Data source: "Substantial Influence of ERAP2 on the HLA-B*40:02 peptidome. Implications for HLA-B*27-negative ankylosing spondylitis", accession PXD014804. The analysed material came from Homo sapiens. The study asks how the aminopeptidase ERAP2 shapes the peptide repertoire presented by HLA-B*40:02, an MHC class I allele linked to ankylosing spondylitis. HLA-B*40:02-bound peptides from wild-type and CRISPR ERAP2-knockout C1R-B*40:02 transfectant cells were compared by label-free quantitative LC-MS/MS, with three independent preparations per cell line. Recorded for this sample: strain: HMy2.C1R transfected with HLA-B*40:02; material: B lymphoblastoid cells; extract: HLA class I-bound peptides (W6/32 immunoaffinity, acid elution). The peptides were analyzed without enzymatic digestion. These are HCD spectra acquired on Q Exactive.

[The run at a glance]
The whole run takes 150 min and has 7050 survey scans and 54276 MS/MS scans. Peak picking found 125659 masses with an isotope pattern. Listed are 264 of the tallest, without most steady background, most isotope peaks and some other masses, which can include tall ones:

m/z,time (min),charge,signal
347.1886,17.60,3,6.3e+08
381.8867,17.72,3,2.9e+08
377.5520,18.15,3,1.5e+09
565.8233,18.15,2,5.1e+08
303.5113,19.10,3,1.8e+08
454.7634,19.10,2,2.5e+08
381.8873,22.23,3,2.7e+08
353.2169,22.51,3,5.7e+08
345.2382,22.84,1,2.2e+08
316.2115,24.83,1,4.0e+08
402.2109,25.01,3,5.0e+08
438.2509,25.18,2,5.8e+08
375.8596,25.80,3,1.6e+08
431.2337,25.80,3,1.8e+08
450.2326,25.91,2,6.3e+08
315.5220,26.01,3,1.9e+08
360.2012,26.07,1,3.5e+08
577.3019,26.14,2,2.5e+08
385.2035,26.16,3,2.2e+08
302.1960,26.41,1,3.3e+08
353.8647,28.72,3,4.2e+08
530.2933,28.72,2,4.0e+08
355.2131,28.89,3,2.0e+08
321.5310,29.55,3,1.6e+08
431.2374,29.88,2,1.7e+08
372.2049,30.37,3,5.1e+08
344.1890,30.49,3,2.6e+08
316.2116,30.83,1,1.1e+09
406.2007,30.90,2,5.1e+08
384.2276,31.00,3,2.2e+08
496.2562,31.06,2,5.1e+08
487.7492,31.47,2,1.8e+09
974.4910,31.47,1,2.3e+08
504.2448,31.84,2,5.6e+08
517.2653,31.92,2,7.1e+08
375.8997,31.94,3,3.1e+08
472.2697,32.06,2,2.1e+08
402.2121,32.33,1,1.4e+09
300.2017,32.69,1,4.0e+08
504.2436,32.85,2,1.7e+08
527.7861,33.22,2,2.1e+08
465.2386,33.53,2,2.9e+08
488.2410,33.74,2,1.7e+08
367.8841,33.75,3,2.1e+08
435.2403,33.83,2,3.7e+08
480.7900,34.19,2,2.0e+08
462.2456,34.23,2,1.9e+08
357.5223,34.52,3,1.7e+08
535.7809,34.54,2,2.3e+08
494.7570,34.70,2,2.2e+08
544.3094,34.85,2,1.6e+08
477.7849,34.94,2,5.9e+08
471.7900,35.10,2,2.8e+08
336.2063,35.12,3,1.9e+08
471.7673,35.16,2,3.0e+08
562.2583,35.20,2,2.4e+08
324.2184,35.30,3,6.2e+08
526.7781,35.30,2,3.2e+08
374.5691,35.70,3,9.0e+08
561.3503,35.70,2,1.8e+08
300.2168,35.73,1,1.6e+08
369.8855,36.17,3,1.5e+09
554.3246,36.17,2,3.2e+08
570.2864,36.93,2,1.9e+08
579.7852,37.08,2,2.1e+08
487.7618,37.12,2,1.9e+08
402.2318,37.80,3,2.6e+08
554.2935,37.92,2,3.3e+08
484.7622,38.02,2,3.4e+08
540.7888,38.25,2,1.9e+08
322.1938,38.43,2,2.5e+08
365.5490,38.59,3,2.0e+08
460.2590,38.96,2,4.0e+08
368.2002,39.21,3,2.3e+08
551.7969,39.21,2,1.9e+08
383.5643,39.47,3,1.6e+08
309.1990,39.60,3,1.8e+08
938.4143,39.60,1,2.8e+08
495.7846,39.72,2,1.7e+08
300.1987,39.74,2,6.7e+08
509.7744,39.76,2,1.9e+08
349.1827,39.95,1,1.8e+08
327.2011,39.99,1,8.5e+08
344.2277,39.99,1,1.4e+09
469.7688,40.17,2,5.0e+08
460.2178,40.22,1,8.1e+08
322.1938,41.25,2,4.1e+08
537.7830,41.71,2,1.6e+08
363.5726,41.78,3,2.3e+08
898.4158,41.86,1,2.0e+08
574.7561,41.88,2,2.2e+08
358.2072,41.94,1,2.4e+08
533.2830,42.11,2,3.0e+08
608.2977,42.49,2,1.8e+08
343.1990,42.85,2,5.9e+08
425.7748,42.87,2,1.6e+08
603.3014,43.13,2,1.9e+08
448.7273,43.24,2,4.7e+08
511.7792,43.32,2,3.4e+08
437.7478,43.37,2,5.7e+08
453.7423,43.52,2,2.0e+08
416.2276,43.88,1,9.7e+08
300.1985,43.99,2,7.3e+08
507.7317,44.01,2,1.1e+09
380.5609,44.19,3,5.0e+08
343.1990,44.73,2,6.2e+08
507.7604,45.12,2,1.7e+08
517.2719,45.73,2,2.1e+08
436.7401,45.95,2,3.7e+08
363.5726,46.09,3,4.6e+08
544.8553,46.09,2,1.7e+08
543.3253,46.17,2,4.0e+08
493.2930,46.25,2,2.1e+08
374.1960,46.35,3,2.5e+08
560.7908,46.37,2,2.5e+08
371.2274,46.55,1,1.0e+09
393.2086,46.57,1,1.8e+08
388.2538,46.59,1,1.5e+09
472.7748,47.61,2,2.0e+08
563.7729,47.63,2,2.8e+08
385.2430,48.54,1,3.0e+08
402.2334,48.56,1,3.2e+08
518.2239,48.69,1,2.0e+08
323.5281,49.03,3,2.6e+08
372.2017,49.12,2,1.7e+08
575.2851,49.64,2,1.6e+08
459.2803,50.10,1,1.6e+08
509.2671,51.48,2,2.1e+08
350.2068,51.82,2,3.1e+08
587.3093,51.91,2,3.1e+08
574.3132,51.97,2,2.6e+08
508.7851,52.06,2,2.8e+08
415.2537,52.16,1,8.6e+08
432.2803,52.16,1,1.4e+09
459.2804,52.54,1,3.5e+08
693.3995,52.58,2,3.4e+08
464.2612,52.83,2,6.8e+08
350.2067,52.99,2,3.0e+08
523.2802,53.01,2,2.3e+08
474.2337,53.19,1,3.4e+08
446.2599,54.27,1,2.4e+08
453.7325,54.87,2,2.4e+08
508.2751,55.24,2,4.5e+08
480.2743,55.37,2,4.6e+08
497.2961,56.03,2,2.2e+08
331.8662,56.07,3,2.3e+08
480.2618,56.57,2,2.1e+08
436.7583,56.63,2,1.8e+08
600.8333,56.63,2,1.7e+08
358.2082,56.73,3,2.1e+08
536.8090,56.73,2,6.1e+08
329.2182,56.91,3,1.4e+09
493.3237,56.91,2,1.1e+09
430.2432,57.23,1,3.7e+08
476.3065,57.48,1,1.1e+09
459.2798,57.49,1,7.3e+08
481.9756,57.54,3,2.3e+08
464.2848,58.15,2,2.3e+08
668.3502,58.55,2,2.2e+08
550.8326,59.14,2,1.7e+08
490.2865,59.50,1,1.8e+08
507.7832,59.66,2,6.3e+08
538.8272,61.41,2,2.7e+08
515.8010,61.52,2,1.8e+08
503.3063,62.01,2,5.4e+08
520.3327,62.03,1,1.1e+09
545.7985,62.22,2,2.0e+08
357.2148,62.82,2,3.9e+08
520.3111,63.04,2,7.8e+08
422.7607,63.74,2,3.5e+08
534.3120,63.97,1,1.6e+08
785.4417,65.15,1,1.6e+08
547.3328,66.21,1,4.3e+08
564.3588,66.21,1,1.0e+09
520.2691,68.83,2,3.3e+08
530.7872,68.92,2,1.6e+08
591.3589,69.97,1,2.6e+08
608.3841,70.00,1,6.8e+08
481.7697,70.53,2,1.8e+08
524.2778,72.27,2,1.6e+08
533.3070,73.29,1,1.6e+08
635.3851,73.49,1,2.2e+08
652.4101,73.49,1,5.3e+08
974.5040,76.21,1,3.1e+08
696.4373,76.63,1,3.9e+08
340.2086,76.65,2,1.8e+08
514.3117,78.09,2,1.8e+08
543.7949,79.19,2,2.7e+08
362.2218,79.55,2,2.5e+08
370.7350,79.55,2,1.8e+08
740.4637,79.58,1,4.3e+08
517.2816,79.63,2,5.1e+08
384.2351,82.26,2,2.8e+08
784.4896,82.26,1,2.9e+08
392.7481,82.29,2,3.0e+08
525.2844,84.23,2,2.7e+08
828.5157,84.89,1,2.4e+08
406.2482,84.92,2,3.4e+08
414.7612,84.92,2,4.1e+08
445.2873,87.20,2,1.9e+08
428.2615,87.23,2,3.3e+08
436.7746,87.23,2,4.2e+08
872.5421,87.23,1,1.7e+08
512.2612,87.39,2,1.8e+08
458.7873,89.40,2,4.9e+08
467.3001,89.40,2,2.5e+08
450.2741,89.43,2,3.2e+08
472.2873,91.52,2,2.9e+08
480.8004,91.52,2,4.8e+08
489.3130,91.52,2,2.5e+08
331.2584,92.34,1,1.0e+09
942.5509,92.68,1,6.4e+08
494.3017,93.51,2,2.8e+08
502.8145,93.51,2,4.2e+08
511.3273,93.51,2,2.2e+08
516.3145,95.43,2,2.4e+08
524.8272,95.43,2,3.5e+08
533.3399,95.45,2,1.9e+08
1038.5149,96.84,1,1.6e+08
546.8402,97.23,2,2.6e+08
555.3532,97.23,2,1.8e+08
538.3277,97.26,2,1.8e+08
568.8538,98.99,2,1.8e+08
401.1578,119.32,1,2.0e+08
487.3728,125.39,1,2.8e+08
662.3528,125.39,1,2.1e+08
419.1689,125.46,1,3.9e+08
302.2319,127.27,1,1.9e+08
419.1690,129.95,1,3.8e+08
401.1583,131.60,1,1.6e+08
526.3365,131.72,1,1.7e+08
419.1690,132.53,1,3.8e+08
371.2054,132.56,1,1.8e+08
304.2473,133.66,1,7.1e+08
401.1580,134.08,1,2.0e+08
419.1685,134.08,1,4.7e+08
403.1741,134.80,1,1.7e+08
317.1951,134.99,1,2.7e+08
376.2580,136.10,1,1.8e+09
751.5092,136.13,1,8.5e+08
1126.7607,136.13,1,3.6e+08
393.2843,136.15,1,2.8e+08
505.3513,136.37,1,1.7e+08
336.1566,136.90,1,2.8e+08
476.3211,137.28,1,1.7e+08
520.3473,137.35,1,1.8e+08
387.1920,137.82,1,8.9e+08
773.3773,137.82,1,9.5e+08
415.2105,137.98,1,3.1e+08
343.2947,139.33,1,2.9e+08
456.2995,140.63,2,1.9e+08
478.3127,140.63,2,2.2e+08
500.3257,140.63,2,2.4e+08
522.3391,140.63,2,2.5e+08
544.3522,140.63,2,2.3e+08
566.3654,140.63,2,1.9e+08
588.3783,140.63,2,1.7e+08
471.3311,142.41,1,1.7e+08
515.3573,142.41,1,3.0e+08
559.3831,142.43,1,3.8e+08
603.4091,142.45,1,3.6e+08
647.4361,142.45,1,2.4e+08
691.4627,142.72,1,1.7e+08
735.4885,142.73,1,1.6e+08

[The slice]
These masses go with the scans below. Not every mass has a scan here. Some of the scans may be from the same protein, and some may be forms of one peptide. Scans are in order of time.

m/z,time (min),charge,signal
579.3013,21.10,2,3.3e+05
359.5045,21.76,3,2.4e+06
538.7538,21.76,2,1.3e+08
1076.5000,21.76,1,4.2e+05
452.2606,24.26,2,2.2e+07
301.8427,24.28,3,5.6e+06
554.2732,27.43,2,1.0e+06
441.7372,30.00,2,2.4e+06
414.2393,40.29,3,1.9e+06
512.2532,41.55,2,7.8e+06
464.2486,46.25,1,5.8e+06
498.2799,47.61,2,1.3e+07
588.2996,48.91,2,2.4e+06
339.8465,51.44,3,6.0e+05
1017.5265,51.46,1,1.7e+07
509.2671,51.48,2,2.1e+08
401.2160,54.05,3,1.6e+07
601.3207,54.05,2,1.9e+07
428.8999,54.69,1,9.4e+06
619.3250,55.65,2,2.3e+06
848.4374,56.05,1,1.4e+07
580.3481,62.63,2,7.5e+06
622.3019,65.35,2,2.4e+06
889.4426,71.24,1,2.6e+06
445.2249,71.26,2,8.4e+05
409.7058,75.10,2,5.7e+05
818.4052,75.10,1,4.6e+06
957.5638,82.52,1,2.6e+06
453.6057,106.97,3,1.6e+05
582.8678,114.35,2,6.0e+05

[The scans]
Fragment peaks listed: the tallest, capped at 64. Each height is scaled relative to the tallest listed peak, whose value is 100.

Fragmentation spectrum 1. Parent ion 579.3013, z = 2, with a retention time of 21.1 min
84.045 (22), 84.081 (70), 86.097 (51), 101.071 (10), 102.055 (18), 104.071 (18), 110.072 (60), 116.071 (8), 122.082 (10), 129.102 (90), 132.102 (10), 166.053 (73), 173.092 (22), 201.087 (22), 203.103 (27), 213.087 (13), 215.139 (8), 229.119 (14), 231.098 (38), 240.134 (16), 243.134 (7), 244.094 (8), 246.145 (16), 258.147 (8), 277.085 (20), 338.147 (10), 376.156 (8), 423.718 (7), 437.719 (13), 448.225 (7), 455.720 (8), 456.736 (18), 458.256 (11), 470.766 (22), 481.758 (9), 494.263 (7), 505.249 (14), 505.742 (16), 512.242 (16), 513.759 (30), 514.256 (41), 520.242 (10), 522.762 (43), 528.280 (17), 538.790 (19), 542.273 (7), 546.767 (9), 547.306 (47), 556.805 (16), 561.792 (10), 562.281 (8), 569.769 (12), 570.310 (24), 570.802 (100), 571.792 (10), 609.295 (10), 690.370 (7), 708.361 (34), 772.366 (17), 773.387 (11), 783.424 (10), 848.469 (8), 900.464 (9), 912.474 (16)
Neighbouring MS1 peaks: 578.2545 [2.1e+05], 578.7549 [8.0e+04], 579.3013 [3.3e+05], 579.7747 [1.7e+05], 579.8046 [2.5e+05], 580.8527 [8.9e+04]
Best match: KEKM[+15.9949]IHENL (prob. 99%)
Peak annotations:
132.10 y_1
246.15 y_2
512.24 y_4
772.37 y_6
900.46 y_7
258.15 b_2
783.42 b_6
912.47 b_7
456.74 b_7 2+
513.76 b_8 2+
229.12 y_2-NH3
240.13 b_2-H2O
848.47 b_7-CH4SO
448.23 b_7-NH3 2+
505.25 b_8-NH3 2+
547.31 p-CH4SO 2+
84.05 imm(E-H2O)
84.08 imm(K-NH3)
86.10 imm(L/I)
102.06 imm(E)
110.07 imm(H)

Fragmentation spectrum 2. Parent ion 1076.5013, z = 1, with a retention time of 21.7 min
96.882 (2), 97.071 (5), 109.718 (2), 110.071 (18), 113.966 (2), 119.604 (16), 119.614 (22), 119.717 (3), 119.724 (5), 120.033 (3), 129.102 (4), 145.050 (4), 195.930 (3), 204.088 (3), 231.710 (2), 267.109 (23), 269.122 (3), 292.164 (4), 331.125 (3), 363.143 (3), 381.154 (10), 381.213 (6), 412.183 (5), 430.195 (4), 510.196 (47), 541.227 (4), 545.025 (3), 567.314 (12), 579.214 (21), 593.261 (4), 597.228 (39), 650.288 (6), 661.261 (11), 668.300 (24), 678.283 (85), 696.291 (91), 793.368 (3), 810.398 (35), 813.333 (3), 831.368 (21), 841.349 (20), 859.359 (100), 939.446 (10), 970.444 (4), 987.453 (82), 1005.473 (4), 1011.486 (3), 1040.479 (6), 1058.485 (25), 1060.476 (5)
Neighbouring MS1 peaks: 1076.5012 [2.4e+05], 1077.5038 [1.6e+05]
Best match: HENESVYKA (prob. 99%)
Peak annotations:
381.21 y_3
567.31 y_5
810.40 y_7
939.45 y_8
267.11 b_2
381.15 b_3
510.20 b_4
597.23 b_5
696.29 b_6
859.36 b_7
987.45 b_8
793.37 y_7-NH3
579.21 b_5-H2O
678.28 b_6-H2O
841.35 b_7-H2O
668.30 a_6
831.37 a_7
1058.49 p-H2O
292.16 YK internal
331.13 NES internal
430.20 NESV internal
110.07 imm(H)

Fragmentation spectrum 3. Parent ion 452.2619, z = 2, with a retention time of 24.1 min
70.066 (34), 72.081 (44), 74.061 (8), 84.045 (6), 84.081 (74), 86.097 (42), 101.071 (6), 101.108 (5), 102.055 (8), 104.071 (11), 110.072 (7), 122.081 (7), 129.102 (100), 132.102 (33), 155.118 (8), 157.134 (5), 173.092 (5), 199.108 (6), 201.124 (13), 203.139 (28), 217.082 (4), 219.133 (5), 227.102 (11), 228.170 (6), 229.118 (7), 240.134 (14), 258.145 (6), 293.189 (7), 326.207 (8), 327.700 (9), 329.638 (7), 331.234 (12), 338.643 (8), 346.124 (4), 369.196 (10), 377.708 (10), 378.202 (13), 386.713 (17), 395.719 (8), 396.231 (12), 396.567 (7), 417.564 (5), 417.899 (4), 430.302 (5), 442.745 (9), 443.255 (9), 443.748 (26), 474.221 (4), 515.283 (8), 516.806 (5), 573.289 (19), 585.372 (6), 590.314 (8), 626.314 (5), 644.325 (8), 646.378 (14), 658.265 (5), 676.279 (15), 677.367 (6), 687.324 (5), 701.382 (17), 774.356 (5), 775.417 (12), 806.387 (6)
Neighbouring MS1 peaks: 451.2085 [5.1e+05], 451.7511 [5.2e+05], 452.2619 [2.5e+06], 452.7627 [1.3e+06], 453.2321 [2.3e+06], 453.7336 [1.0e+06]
Best match: KESEVKAL (prob. 99%)
Peak annotations:
132.10 y_1
203.14 y_2
331.23 y_3
430.30 y_4
646.38 y_6
775.42 y_7
258.15 b_2
474.22 b_4
573.29 b_5
701.38 b_6
386.71 b_7 2+
240.13 b_2-H2O
377.71 b_7-H2O 2+
378.20 b_7-NH3 2+
101.11 a_1
443.26 p-H2O 2+
443.75 p-NH3 2+
346.12 ESE internal
72.08 imm(V)
84.05 imm(E-H2O)
84.08 imm(K-NH3)
86.10 imm(L/I)
102.06 imm(E)

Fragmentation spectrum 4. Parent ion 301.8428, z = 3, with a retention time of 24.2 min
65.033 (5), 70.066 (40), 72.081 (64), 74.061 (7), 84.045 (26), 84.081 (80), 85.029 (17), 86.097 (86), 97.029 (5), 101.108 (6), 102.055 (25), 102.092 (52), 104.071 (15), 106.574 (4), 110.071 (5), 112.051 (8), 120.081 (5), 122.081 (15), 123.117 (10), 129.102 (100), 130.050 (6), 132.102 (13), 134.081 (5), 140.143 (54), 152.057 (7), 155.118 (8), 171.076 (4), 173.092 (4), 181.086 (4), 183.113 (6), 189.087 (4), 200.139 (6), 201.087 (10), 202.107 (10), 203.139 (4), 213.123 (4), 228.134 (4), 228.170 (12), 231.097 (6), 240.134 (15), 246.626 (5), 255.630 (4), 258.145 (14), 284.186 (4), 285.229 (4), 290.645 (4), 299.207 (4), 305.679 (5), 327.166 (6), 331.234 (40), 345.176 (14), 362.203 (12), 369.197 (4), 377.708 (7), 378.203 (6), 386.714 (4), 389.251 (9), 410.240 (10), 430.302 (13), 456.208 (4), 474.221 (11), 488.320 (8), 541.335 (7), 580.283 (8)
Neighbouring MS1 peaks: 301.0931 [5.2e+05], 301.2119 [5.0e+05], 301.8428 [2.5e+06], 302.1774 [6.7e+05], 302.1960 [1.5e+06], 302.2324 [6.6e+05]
Same neutral mass as scan 3, in a different charge state and at about the same time. The peaks in common include that scan's b_2, b_4, b_7 2+, y_1, y_2, y_3 and y_4.
Best match: KESEVKAL (prob. 99%)
Peak annotations:
132.10 y_1
203.14 y_2
331.23 y_3
430.30 y_4
258.15 b_2
345.18 b_3
173.09 b_3 2+
474.22 b_4
386.71 b_7 2+
541.34 y_5-H2O
240.13 b_2-H2O
327.17 b_3-H2O
456.21 b_4-H2O
377.71 b_7-H2O 2+
378.20 b_7-NH3 2+
101.11 a_1
299.21 VKA internal
72.08 imm(V)
84.05 imm(E-H2O)
84.08 imm(K-NH3)
86.10 imm(L/I)
102.06 imm(E)

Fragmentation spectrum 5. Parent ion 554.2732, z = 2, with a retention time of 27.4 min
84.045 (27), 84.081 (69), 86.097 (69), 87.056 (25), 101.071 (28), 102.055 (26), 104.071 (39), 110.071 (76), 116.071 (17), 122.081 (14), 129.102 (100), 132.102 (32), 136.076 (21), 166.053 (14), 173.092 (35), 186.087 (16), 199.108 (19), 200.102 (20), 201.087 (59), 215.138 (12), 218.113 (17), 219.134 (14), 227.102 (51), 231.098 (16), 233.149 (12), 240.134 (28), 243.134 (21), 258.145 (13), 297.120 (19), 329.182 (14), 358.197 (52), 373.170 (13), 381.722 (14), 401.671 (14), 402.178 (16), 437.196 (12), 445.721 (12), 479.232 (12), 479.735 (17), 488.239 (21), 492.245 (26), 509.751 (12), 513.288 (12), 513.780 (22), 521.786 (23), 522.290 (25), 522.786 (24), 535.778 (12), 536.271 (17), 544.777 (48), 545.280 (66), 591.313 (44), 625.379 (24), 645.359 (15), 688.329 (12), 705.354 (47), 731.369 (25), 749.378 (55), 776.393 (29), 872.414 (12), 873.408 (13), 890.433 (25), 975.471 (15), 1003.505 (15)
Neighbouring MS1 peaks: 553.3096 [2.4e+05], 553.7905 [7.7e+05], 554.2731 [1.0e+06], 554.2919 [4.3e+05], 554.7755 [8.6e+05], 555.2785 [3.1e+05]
Best match: KEAYVNANQA (prob. 99%)
Peak annotations:
218.11 y_2
258.15 b_2
329.18 b_3
492.25 b_4
591.31 b_5
705.35 b_6
776.39 b_7
890.43 b_8
445.72 b_8 2+
509.75 b_9 2+
200.10 y_2-H2O
201.09 y_2-NH3
240.13 b_2-H2O
688.33 b_6-NH3
873.41 b_8-NH3
84.05 imm(E-H2O)
84.08 imm(K-NH3)
87.06 imm(N)
101.07 imm(Q)
102.06 imm(E)
136.08 imm(Y)

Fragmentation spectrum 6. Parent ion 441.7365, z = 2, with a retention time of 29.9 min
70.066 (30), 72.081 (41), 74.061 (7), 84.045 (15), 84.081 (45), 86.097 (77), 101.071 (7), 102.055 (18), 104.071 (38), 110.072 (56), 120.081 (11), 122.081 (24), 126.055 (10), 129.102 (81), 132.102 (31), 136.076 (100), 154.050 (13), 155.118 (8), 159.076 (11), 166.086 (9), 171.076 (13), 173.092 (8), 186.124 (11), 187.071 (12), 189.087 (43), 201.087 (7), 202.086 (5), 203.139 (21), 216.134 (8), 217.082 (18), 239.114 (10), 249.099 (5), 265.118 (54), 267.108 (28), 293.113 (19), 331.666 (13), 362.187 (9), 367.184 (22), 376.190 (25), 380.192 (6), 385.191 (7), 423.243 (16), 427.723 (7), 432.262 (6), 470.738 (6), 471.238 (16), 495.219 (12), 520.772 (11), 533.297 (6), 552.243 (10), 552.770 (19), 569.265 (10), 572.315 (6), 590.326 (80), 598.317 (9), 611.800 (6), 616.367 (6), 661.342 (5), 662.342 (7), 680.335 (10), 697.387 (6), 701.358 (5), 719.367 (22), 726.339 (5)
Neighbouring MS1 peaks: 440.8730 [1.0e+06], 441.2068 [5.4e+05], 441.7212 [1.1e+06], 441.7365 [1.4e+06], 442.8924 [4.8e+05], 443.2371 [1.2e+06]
Best match: HEIDGKAL (prob. 99%)
Peak annotations:
132.10 y_1
203.14 y_2
616.37 y_6
267.11 b_2
380.19 b_3
495.22 b_4
552.24 b_5
680.34 b_6
376.19 b_7 2+
249.10 b_2-H2O
331.67 b_6-H2O 2+
367.18 b_7-H2O 2+
239.11 a_2
84.05 imm(E-H2O)
84.08 imm(K-NH3)
86.10 imm(L/I)
102.06 imm(E)
110.07 imm(H)

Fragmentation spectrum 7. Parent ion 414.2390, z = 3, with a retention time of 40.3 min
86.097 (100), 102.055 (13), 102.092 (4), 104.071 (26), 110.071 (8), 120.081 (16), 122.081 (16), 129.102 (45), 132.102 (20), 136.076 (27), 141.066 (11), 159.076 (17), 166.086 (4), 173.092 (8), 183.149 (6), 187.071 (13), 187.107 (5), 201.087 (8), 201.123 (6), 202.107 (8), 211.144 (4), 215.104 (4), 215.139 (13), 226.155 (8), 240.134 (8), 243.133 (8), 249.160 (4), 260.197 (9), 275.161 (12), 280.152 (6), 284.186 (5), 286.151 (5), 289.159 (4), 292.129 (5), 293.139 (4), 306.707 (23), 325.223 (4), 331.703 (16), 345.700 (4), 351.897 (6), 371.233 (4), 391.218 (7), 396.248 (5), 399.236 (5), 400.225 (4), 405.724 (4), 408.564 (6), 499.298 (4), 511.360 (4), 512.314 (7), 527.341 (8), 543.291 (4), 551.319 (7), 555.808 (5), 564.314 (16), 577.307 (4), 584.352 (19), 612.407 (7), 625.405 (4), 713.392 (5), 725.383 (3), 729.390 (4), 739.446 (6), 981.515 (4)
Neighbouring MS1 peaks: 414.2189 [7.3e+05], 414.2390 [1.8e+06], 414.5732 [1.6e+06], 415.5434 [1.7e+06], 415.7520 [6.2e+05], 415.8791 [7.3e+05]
Best match: REKYLYQKI (prob. 99%)
Peak annotations:
132.10 y_1
260.20 y_2
551.32 y_4
286.15 b_2
577.31 b_4
289.16 b_4 2+
345.70 b_5 2+
981.52 b_7
371.23 y_3-NH3
405.72 y_6-NH3 2+
280.15 b_4-H2O 2+
408.56 p-NH3 3+
86.10 imm(L/I)
102.06 imm(E)
136.08 imm(Y)

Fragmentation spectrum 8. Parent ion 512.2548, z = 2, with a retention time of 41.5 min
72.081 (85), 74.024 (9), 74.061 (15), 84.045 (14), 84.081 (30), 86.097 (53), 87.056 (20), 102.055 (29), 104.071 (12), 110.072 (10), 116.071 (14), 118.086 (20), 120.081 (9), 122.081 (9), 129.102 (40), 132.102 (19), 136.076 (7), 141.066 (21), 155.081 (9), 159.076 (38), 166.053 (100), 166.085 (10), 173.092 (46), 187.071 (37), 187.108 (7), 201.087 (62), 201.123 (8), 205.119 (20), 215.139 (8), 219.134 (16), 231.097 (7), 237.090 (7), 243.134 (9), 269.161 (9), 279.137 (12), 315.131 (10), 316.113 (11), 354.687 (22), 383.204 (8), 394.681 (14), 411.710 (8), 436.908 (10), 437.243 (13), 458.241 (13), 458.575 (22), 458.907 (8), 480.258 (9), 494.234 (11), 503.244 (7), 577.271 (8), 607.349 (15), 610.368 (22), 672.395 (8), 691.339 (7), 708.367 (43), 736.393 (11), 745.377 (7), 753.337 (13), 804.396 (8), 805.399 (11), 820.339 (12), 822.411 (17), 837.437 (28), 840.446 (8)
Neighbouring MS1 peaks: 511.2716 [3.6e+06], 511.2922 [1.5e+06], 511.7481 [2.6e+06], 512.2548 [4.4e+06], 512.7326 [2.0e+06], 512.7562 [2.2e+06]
Best match: GETEKLSIM[+15.9949] (prob. 99%)
Peak annotations:
166.05 y_1
279.14 y_2
607.35 y_5
736.39 y_6
837.44 y_7
187.07 b_2
745.38 b_7
215.14 y_2-CH4SO
672.40 y_6-CH4SO
840.45 b_8-H2O
159.08 a_2
480.26 p-CH4SO 2+
74.06 imm(T)
84.05 imm(E-H2O)
84.08 imm(K-NH3)
86.10 imm(L/I)
102.06 imm(E)

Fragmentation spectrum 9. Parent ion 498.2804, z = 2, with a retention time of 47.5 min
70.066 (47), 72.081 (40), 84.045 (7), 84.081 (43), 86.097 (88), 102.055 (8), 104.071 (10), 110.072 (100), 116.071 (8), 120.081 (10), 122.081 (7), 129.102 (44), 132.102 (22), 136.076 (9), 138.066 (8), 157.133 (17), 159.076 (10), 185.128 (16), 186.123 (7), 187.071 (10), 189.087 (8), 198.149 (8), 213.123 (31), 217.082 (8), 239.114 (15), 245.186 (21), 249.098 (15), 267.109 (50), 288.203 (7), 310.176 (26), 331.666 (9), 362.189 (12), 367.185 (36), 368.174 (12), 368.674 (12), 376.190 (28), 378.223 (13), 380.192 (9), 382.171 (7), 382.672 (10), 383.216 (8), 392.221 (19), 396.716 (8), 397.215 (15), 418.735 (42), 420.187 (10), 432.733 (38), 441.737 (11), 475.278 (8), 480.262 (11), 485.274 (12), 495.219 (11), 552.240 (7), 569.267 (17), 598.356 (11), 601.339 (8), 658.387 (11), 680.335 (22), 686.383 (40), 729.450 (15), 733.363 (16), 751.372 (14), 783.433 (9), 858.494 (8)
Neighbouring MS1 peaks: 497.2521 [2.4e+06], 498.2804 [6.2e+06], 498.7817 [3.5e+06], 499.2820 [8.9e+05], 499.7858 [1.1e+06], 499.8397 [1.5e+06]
Against scan 6, the neutral mass is about 113.09 Da heavier. The peaks in common include scan 6's b_2, b_3, b_4, b_5, b_6, b_7 2+ and y_1. Moved by the same mass: that scan's y_6 to 729.45 (y_7 here).
Best match: HEIDGKALL (prob. 99%)
Peak annotations:
132.10 y_1
245.19 y_2
729.45 y_7
858.49 y_8
267.11 b_2
380.19 b_3
495.22 b_4
552.24 b_5
680.34 b_6
751.37 b_7
376.19 b_7 2+
432.73 b_8 2+
598.36 y_6-H2O
249.10 b_2-H2O
331.67 b_6-H2O 2+
733.36 b_7-H2O
367.19 b_7-H2O 2+
239.11 a_2
157.13 AL-CO internal
185.13 AL internal
186.12 GK internal
84.05 imm(E-H2O)
84.08 imm(K-NH3)
86.10 imm(L/I)
102.06 imm(E)
110.07 imm(H)

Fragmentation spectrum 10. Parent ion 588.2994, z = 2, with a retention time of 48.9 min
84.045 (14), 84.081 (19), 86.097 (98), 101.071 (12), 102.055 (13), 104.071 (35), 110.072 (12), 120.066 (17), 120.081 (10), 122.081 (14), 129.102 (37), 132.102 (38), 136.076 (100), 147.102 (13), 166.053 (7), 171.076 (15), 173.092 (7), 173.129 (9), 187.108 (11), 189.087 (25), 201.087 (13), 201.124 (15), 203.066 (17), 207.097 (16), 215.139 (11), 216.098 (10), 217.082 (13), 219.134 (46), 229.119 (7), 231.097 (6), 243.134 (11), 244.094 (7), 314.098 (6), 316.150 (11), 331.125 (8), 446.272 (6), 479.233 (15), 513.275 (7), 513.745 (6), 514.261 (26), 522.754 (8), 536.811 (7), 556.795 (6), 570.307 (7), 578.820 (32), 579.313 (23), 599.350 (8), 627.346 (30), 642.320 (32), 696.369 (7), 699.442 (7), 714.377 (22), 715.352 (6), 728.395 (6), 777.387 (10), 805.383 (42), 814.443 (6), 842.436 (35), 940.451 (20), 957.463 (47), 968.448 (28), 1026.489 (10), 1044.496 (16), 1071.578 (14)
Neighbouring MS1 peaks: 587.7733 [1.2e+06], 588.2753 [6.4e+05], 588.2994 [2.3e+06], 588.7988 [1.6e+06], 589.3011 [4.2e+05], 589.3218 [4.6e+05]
Best match: LERDISQDSL (prob. 99%)
Peak annotations:
132.10 y_1
219.13 y_2
243.13 b_2
514.26 b_4
627.35 b_5
714.38 b_6
842.44 b_7
957.46 b_8
479.23 b_8 2+
1044.50 b_9
522.75 b_9 2+
201.12 y_2-H2O
316.15 y_3-H2O
696.37 b_6-H2O
1026.49 b_9-H2O
513.75 b_9-H2O 2+
215.14 a_2
599.35 a_5
814.44 a_7
331.13 SQD internal
84.05 imm(E-H2O)
86.10 imm(L/I)
101.07 imm(Q)
102.06 imm(E)

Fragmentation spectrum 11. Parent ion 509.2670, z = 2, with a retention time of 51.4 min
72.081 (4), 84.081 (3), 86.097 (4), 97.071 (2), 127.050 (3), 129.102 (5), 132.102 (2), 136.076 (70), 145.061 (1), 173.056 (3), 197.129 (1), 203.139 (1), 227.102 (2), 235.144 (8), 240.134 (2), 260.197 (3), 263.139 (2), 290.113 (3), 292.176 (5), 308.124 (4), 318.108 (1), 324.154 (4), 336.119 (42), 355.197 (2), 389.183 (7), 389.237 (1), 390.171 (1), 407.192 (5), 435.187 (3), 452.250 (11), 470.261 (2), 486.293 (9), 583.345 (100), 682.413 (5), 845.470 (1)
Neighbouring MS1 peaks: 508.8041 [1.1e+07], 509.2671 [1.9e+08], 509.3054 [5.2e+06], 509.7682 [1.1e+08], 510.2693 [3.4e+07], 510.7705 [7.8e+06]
Best match: GDYVPPEKL (prob. 99%)
Peak annotations:
132.10 y_1
260.20 y_2
389.24 y_3
486.29 y_4
583.35 y_5
292.18 y_5 2+
682.41 y_6
845.47 y_7
173.06 b_2
336.12 b_3
435.19 b_4
318.11 b_3-H2O
145.06 a_2
308.12 a_3
407.19 a_4
197.13 VP internal
227.10 PE internal
235.14 YV-CO internal
263.14 YV internal
324.15 PPE internal
355.20 PEK internal
452.25 PPEK internal
72.08 imm(V)
84.08 imm(K-NH3)
86.10 imm(L/I)
136.08 imm(Y)

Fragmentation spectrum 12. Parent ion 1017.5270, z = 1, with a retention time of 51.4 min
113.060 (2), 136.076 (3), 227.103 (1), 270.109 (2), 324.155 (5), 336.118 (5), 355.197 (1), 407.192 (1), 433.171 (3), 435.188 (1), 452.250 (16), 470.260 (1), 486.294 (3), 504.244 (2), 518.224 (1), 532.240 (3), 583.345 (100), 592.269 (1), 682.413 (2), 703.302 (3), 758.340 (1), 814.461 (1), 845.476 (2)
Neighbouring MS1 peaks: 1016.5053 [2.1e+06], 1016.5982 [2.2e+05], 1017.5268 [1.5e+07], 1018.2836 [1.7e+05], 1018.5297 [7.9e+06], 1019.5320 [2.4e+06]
The same neutral mass as scan 11, in a different charge state and at about the same time. Recurring here: scan 11's b_3, b_4, y_4, y_5, y_6 and y_7.
Best match: GDYVPPEKL (prob. 99%)
Peak annotations:
486.29 y_4
583.35 y_5
682.41 y_6
845.48 y_7
336.12 b_3
435.19 b_4
532.24 b_5
758.34 b_7
407.19 a_4
504.24 a_5
227.10 PE internal
324.16 PPE internal
355.20 PEK internal
452.25 PPEK internal
136.08 imm(Y)

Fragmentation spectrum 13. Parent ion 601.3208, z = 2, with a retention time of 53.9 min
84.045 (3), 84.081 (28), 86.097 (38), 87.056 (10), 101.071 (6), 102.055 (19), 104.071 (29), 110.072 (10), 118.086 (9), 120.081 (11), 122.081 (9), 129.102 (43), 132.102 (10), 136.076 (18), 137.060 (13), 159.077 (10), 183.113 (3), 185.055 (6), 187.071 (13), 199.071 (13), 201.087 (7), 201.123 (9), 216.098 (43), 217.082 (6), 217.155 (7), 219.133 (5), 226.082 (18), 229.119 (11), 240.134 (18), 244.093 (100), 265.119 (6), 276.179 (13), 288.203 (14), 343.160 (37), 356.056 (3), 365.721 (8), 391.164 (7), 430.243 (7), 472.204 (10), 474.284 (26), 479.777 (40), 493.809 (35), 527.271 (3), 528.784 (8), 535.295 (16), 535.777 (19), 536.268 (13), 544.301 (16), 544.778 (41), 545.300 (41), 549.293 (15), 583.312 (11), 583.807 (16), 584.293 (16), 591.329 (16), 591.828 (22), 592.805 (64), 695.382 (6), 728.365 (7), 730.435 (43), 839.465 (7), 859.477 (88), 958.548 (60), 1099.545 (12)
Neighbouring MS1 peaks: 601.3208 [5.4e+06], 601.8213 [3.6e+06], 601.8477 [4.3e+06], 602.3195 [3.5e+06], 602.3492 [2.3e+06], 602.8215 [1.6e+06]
Best match: NEVEKQWRL (prob. 99%)
Peak annotations:
132.10 y_1
288.20 y_2
474.28 y_3
730.44 y_5
365.72 y_5 2+
859.48 y_6
430.24 y_6 2+
958.55 y_7
479.78 y_7 2+
544.30 y_8 2+
244.09 b_2
343.16 b_3
472.20 b_4
728.37 b_6
535.78 b_8 2+
535.30 y_8-H2O 2+
226.08 b_2-H2O
87.06 a_1
216.10 a_2
592.81 p-NH3 2+
201.12 EV-CO internal
229.12 EV internal
84.05 imm(E-H2O)
84.08 imm(K-NH3)
86.10 imm(L/I)
101.07 imm(Q)
102.06 imm(E)

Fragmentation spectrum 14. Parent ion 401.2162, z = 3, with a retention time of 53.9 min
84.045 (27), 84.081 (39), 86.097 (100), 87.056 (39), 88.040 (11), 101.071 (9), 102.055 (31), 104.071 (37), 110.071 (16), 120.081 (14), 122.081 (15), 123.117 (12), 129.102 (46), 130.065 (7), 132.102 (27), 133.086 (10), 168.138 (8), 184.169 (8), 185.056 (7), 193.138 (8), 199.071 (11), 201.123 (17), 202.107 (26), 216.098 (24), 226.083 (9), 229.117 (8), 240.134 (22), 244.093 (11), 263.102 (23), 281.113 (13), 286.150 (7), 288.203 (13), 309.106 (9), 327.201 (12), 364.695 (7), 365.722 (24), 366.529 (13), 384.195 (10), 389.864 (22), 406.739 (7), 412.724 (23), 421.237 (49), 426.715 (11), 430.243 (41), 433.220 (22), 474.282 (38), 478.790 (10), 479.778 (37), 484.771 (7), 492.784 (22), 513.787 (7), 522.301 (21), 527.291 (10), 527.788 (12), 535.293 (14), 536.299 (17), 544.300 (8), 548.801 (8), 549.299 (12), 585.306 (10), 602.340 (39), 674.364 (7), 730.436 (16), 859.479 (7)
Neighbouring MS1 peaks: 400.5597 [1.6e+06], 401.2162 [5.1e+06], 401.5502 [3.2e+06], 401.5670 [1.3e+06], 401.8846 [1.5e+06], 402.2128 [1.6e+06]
The same neutral mass as scan 13, in a different charge state and at about the same time. Shared peaks include that scan's y_2, y_3, y_5, y_5 2+, y_6, y_6 2+, y_7 2+ and y_8 2+.
Best match: NEVEKQWRL (prob. 99%)
Peak annotations:
132.10 y_1
288.20 y_2
474.28 y_3
602.34 y_4
730.44 y_5
365.72 y_5 2+
859.48 y_6
430.24 y_6 2+
479.78 y_7 2+
544.30 y_8 2+
244.09 b_2
421.24 y_6-H2O 2+
535.29 y_8-H2O 2+
226.08 b_2-H2O
87.06 a_1
216.10 a_2
201.12 EV-CO internal
229.12 EV internal
84.05 imm(E-H2O)
84.08 imm(K-NH3)
86.10 imm(L/I)
101.07 imm(Q)
102.06 imm(E)

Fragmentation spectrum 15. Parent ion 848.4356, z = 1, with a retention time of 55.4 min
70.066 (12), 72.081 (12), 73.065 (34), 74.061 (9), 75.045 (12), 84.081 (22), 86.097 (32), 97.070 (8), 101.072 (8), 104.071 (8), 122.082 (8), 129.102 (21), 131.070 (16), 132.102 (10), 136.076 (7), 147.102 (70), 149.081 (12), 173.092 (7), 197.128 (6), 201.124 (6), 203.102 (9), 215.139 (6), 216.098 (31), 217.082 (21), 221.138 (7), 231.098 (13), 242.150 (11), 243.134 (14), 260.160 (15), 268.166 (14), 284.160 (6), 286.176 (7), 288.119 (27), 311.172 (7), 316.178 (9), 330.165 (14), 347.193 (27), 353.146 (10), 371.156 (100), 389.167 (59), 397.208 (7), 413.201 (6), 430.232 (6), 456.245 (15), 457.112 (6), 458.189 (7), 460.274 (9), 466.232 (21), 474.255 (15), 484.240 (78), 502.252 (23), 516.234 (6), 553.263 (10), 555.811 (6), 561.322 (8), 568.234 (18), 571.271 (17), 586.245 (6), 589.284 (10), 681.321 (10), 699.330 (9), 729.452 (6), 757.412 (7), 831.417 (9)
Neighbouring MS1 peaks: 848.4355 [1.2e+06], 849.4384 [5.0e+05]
Best match: SEATISQL (prob. 85%) or ADTTLSQI (prob. 15%)
Peak annotations, assuming the first:
132.10 y_1
260.16 y_2
347.19 y_3
460.27 y_4
561.32 y_5
217.08 b_2
288.12 b_3
389.17 b_4
502.25 b_5
589.28 b_6
242.15 y_2-H2O
371.16 b_4-H2O
484.24 b_5-H2O
571.27 b_6-H2O
699.33 b_7-H2O
474.26 a_5
831.42 p-NH3
173.09 AT internal
197.13 TI-H2O internal
201.12 IS internal
215.14 TI internal
216.10 SQ internal
268.17 ATI-H2O internal
286.18 ATI internal
430.23 TISQ internal
74.06 imm(T)
86.10 imm(L/I)
101.07 imm(Q)

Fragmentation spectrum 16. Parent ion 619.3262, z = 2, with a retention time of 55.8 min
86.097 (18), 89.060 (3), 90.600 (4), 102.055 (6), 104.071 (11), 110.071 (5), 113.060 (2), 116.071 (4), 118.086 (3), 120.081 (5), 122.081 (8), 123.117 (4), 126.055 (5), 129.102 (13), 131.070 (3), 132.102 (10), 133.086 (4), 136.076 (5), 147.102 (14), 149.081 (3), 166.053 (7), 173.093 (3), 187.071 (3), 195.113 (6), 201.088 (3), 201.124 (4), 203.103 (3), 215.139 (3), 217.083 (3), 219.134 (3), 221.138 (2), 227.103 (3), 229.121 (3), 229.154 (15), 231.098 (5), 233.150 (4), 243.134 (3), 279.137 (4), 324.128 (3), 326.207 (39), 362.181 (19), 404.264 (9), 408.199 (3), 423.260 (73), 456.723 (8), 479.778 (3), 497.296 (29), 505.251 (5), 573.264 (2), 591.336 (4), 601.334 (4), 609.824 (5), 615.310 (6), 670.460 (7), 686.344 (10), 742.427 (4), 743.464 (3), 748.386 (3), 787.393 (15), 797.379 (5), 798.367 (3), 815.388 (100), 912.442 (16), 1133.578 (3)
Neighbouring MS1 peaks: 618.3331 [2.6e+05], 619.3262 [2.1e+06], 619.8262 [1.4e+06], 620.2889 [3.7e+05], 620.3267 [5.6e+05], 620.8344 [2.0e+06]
Best match: RELSEAEPPPL (prob. 99%)
Peak annotations:
132.10 y_1
229.15 y_2
326.21 y_3
423.26 y_4
615.31 b_5
686.34 b_6
815.39 b_7
408.20 b_7 2+
912.44 b_8
456.72 b_8 2+
505.25 b_9 2+
797.38 b_7-H2O
798.37 b_7-NH3
787.39 a_7
173.09 EA-CO internal
195.11 PP internal
201.09 EA internal
201.12 LS internal
215.14 EL-CO internal
217.08 SE internal
227.10 EP internal
243.13 EL internal
86.10 imm(L/I)
102.06 imm(E)

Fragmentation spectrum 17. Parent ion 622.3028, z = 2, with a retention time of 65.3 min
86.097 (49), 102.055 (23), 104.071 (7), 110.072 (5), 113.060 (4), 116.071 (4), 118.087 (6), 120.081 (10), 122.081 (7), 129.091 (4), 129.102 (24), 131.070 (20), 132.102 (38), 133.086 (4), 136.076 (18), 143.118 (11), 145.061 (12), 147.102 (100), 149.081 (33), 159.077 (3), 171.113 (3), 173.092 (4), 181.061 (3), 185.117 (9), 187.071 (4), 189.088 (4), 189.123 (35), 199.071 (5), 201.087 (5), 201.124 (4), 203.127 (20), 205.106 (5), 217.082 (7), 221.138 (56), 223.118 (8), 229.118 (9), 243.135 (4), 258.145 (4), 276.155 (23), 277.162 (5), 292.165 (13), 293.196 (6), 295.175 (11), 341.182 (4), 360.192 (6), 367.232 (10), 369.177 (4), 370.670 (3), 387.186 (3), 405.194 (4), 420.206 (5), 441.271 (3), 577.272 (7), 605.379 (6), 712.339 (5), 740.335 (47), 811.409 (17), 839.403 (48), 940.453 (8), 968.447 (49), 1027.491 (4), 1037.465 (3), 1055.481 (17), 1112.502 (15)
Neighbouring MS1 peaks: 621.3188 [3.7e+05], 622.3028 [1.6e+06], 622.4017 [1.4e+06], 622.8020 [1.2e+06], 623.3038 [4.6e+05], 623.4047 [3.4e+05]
Best match: REFSGYVESGL (prob. 99%)
Peak annotations:
132.10 y_1
189.12 y_2
276.16 y_3
405.19 y_4
577.27 b_5
740.34 b_6
370.67 b_6 2+
839.40 b_7
420.21 b_7 2+
968.45 b_8
1055.48 b_9
1112.50 b_10
171.11 y_2-H2O
258.15 y_3-H2O
387.19 y_4-H2O
1037.47 b_9-H2O
712.34 a_6
811.41 a_7
940.45 a_8
145.06 SG internal
189.09 ES-CO internal
199.07 ES-H2O internal
201.12 VE-CO internal
217.08 ES internal
229.12 VE internal
86.10 imm(L/I)
102.06 imm(E)
120.08 imm(F)
136.08 imm(Y)

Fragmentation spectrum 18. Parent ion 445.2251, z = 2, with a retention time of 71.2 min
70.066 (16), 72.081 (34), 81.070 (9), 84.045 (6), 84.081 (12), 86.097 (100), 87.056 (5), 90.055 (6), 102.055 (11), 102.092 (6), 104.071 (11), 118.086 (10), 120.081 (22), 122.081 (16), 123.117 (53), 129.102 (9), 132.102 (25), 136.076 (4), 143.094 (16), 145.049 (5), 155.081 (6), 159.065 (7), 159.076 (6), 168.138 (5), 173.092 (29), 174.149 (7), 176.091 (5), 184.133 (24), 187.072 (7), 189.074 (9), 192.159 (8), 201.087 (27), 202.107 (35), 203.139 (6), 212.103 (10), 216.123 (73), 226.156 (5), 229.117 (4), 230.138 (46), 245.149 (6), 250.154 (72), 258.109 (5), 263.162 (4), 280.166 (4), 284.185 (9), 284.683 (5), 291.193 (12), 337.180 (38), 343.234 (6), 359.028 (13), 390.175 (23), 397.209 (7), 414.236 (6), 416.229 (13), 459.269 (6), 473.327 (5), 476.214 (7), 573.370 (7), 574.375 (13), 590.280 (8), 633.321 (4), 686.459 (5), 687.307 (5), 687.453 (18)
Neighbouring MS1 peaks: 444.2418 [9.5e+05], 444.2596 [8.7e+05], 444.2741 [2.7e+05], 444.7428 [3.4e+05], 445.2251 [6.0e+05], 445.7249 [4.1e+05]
Best match: AEGAFPNLA (prob. 98%)
Peak annotations:
90.06 y_1
203.14 y_2
414.24 y_4
201.09 b_2
258.11 b_3
476.21 b_5
687.31 b_7
397.21 y_4-NH3
173.09 a_2
70.07 imm(P)
84.05 imm(E-H2O)
86.10 imm(L/I)
87.06 imm(N)
102.06 imm(E)
120.08 imm(F)

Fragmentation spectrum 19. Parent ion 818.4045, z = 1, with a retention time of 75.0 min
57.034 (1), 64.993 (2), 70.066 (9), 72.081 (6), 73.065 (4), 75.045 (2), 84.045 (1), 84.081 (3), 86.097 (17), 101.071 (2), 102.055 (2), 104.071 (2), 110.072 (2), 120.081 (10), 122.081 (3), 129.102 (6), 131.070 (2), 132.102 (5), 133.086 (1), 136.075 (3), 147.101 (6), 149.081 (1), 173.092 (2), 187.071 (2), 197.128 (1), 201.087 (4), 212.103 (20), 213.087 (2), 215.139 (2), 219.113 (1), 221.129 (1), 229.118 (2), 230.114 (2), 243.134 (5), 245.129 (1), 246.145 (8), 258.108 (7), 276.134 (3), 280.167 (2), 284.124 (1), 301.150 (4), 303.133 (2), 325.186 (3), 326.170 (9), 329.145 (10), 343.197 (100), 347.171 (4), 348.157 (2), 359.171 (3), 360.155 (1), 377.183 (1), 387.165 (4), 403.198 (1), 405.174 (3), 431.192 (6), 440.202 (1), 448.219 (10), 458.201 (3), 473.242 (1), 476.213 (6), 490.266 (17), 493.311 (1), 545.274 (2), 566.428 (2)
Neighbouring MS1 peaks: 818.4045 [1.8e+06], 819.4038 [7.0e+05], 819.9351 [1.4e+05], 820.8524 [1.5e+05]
Against scan 18, this peptide measures about 71.04 Da lighter. Shared peaks include that scan's b_2, b_3 and b_5. Shifted by that mass: scan 18's y_2 to 132.10 (y_1 here), y_4 to 343.20 (y_3 here).
Best match: AEGAFPNL (prob. 99%)
Peak annotations:
132.10 y_1
246.15 y_2
343.20 y_3
490.27 y_4
201.09 b_2
258.11 b_3
329.15 b_4
476.21 b_5
325.19 y_3-H2O
473.24 y_4-NH3
458.20 b_5-H2O
173.09 a_2
230.11 a_3
301.15 a_4
448.22 a_5
187.07 EG internal
212.10 PN internal
219.11 AF internal
245.13 FP internal
276.13 GAF internal
359.17 FPN internal
405.17 EGAF internal
70.07 imm(P)
84.05 imm(E-H2O)
86.10 imm(L/I)
102.06 imm(E)
120.08 imm(F)

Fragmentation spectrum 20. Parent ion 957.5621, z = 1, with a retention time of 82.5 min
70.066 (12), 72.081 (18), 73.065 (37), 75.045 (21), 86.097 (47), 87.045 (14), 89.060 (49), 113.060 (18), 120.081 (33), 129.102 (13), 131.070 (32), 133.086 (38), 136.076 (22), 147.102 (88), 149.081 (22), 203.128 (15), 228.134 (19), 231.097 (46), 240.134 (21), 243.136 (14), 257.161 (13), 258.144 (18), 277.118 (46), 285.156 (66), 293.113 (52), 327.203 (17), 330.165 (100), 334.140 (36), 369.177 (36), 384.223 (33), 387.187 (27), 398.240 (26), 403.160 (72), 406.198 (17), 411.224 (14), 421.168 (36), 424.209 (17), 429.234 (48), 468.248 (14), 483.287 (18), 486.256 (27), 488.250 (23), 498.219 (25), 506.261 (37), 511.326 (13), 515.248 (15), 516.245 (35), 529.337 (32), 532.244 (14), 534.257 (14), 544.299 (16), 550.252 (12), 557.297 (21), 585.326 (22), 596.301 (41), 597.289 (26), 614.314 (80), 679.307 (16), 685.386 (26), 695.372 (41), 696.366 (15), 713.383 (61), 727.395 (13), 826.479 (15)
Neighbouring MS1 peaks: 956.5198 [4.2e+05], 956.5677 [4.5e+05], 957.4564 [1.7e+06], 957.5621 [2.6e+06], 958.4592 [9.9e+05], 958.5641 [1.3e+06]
Best match: TEVVQGVLL (prob. 99%)
Peak annotations:
529.34 y_5
231.10 b_2
330.17 b_3
429.23 b_4
557.30 b_5
614.31 b_6
713.38 b_7
411.22 b_4-H2O
596.30 b_6-H2O
597.29 b_6-NH3
695.37 b_7-H2O
685.39 a_7
285.16 VQG internal
327.20 VVQ internal
384.22 VVQG internal
398.24 QGVL internal
72.08 imm(V)
86.10 imm(L/I)

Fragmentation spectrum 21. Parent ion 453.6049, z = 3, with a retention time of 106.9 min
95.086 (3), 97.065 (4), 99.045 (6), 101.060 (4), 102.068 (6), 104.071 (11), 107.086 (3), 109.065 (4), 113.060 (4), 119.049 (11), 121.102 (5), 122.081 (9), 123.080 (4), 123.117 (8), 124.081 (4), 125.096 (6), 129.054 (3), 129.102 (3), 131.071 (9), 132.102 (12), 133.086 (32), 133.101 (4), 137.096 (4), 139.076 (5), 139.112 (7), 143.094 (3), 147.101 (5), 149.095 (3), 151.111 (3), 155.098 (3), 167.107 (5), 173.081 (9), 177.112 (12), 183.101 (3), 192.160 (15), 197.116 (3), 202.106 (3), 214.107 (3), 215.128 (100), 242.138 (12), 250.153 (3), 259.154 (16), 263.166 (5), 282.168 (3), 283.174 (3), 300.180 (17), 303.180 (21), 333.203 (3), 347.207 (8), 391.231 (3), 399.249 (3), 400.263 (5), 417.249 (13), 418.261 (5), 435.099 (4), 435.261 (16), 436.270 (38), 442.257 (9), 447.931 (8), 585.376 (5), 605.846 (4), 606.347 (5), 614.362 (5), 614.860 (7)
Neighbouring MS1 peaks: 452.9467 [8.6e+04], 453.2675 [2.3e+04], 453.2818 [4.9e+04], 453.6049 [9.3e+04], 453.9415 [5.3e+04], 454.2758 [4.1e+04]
Best match: no peptide assigned

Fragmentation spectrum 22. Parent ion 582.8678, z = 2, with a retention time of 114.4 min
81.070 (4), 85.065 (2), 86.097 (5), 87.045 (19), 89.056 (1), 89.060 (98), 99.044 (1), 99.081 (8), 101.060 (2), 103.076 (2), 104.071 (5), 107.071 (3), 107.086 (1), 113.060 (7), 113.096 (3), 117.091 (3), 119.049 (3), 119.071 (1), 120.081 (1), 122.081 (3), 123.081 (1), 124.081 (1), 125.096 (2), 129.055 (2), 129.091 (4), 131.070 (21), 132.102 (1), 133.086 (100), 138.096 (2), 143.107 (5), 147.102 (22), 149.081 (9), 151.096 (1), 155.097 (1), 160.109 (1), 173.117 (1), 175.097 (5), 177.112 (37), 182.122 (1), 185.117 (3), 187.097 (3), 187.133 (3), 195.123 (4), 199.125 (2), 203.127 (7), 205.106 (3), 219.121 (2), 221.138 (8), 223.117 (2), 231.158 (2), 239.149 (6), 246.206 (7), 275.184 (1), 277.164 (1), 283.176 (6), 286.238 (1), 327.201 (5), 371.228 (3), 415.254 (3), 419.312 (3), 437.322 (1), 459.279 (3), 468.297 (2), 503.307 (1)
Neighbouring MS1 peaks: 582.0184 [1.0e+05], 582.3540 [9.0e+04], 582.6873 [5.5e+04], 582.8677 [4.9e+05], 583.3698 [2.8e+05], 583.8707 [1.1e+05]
Best match: no peptide assigned

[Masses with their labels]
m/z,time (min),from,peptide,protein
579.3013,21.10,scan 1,KEKM[+15.9949]IHENL,NEPRO
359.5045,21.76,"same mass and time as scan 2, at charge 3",HENESVYKA,KPNA2
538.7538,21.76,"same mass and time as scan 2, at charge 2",HENESVYKA,KPNA2
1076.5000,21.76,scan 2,HENESVYKA,KPNA2
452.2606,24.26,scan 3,KESEVKAL,PPP4C
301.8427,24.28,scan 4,KESEVKAL,PPP4C
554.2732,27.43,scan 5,KEAYVNANQA,MCMBP
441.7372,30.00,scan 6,HEIDGKAL,SCMH1 (or a close relative)
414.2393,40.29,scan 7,REKYLYQKI,PES1
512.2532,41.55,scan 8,GETEKLSIM[+15.9949],KPNA2
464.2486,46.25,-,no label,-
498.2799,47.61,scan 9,HEIDGKALL,SCMH1 (or a close relative)
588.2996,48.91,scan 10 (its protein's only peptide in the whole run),LERDISQDSL,ARIH1 (rests on one peptide)
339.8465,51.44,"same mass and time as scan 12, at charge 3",GDYVPPEKL,PES1
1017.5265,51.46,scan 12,GDYVPPEKL,PES1
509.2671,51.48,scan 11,GDYVPPEKL,PES1
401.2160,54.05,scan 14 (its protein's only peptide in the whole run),NEVEKQWRL,NINJ2 (rests on one peptide)
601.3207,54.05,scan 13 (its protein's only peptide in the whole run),NEVEKQWRL,NINJ2 (rests on one peptide)
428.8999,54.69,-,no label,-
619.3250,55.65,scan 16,RELSEAEPPPL,RHOV
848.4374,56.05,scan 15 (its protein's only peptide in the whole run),SEATISQL,EEA1 (rests on one peptide)
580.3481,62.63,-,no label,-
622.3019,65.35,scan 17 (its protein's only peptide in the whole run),REFSGYVESGL,ANXA7 (rests on one peptide)
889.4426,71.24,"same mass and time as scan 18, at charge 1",AEGAFPNLA,IER2
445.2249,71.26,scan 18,AEGAFPNLA,IER2
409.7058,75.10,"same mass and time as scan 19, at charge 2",AEGAFPNL,IER2
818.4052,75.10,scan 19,AEGAFPNL,IER2
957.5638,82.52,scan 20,TEVVQGVLL,EIF3H
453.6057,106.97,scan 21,no label,-
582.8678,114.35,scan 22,no label,-

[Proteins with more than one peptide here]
- Scans 2 and 8: 2 peptides of Importin subunit alpha-1 (KPNA2, P52292). These scans cover residues 455-463 and 479-487 of its 529 residues.
- Scans 6 and 9: 2 peptides of Polycomb protein SCMH1 (SCMH1, Q96GD3). These scans cover residues 619-627 of its 660 residues. Each could also come from a close relative.
- Scans 7, 11 and 12: 2 peptides of Pescadillo homolog (PES1, O00541). These scans cover residues 432-440 and 543-551 of its 588 residues.
- Scans 18 and 19: 2 peptides of Immediate early response gene 2 protein (IER2, Q9BTL4). These scans cover residues 167-175 of its 223 residues.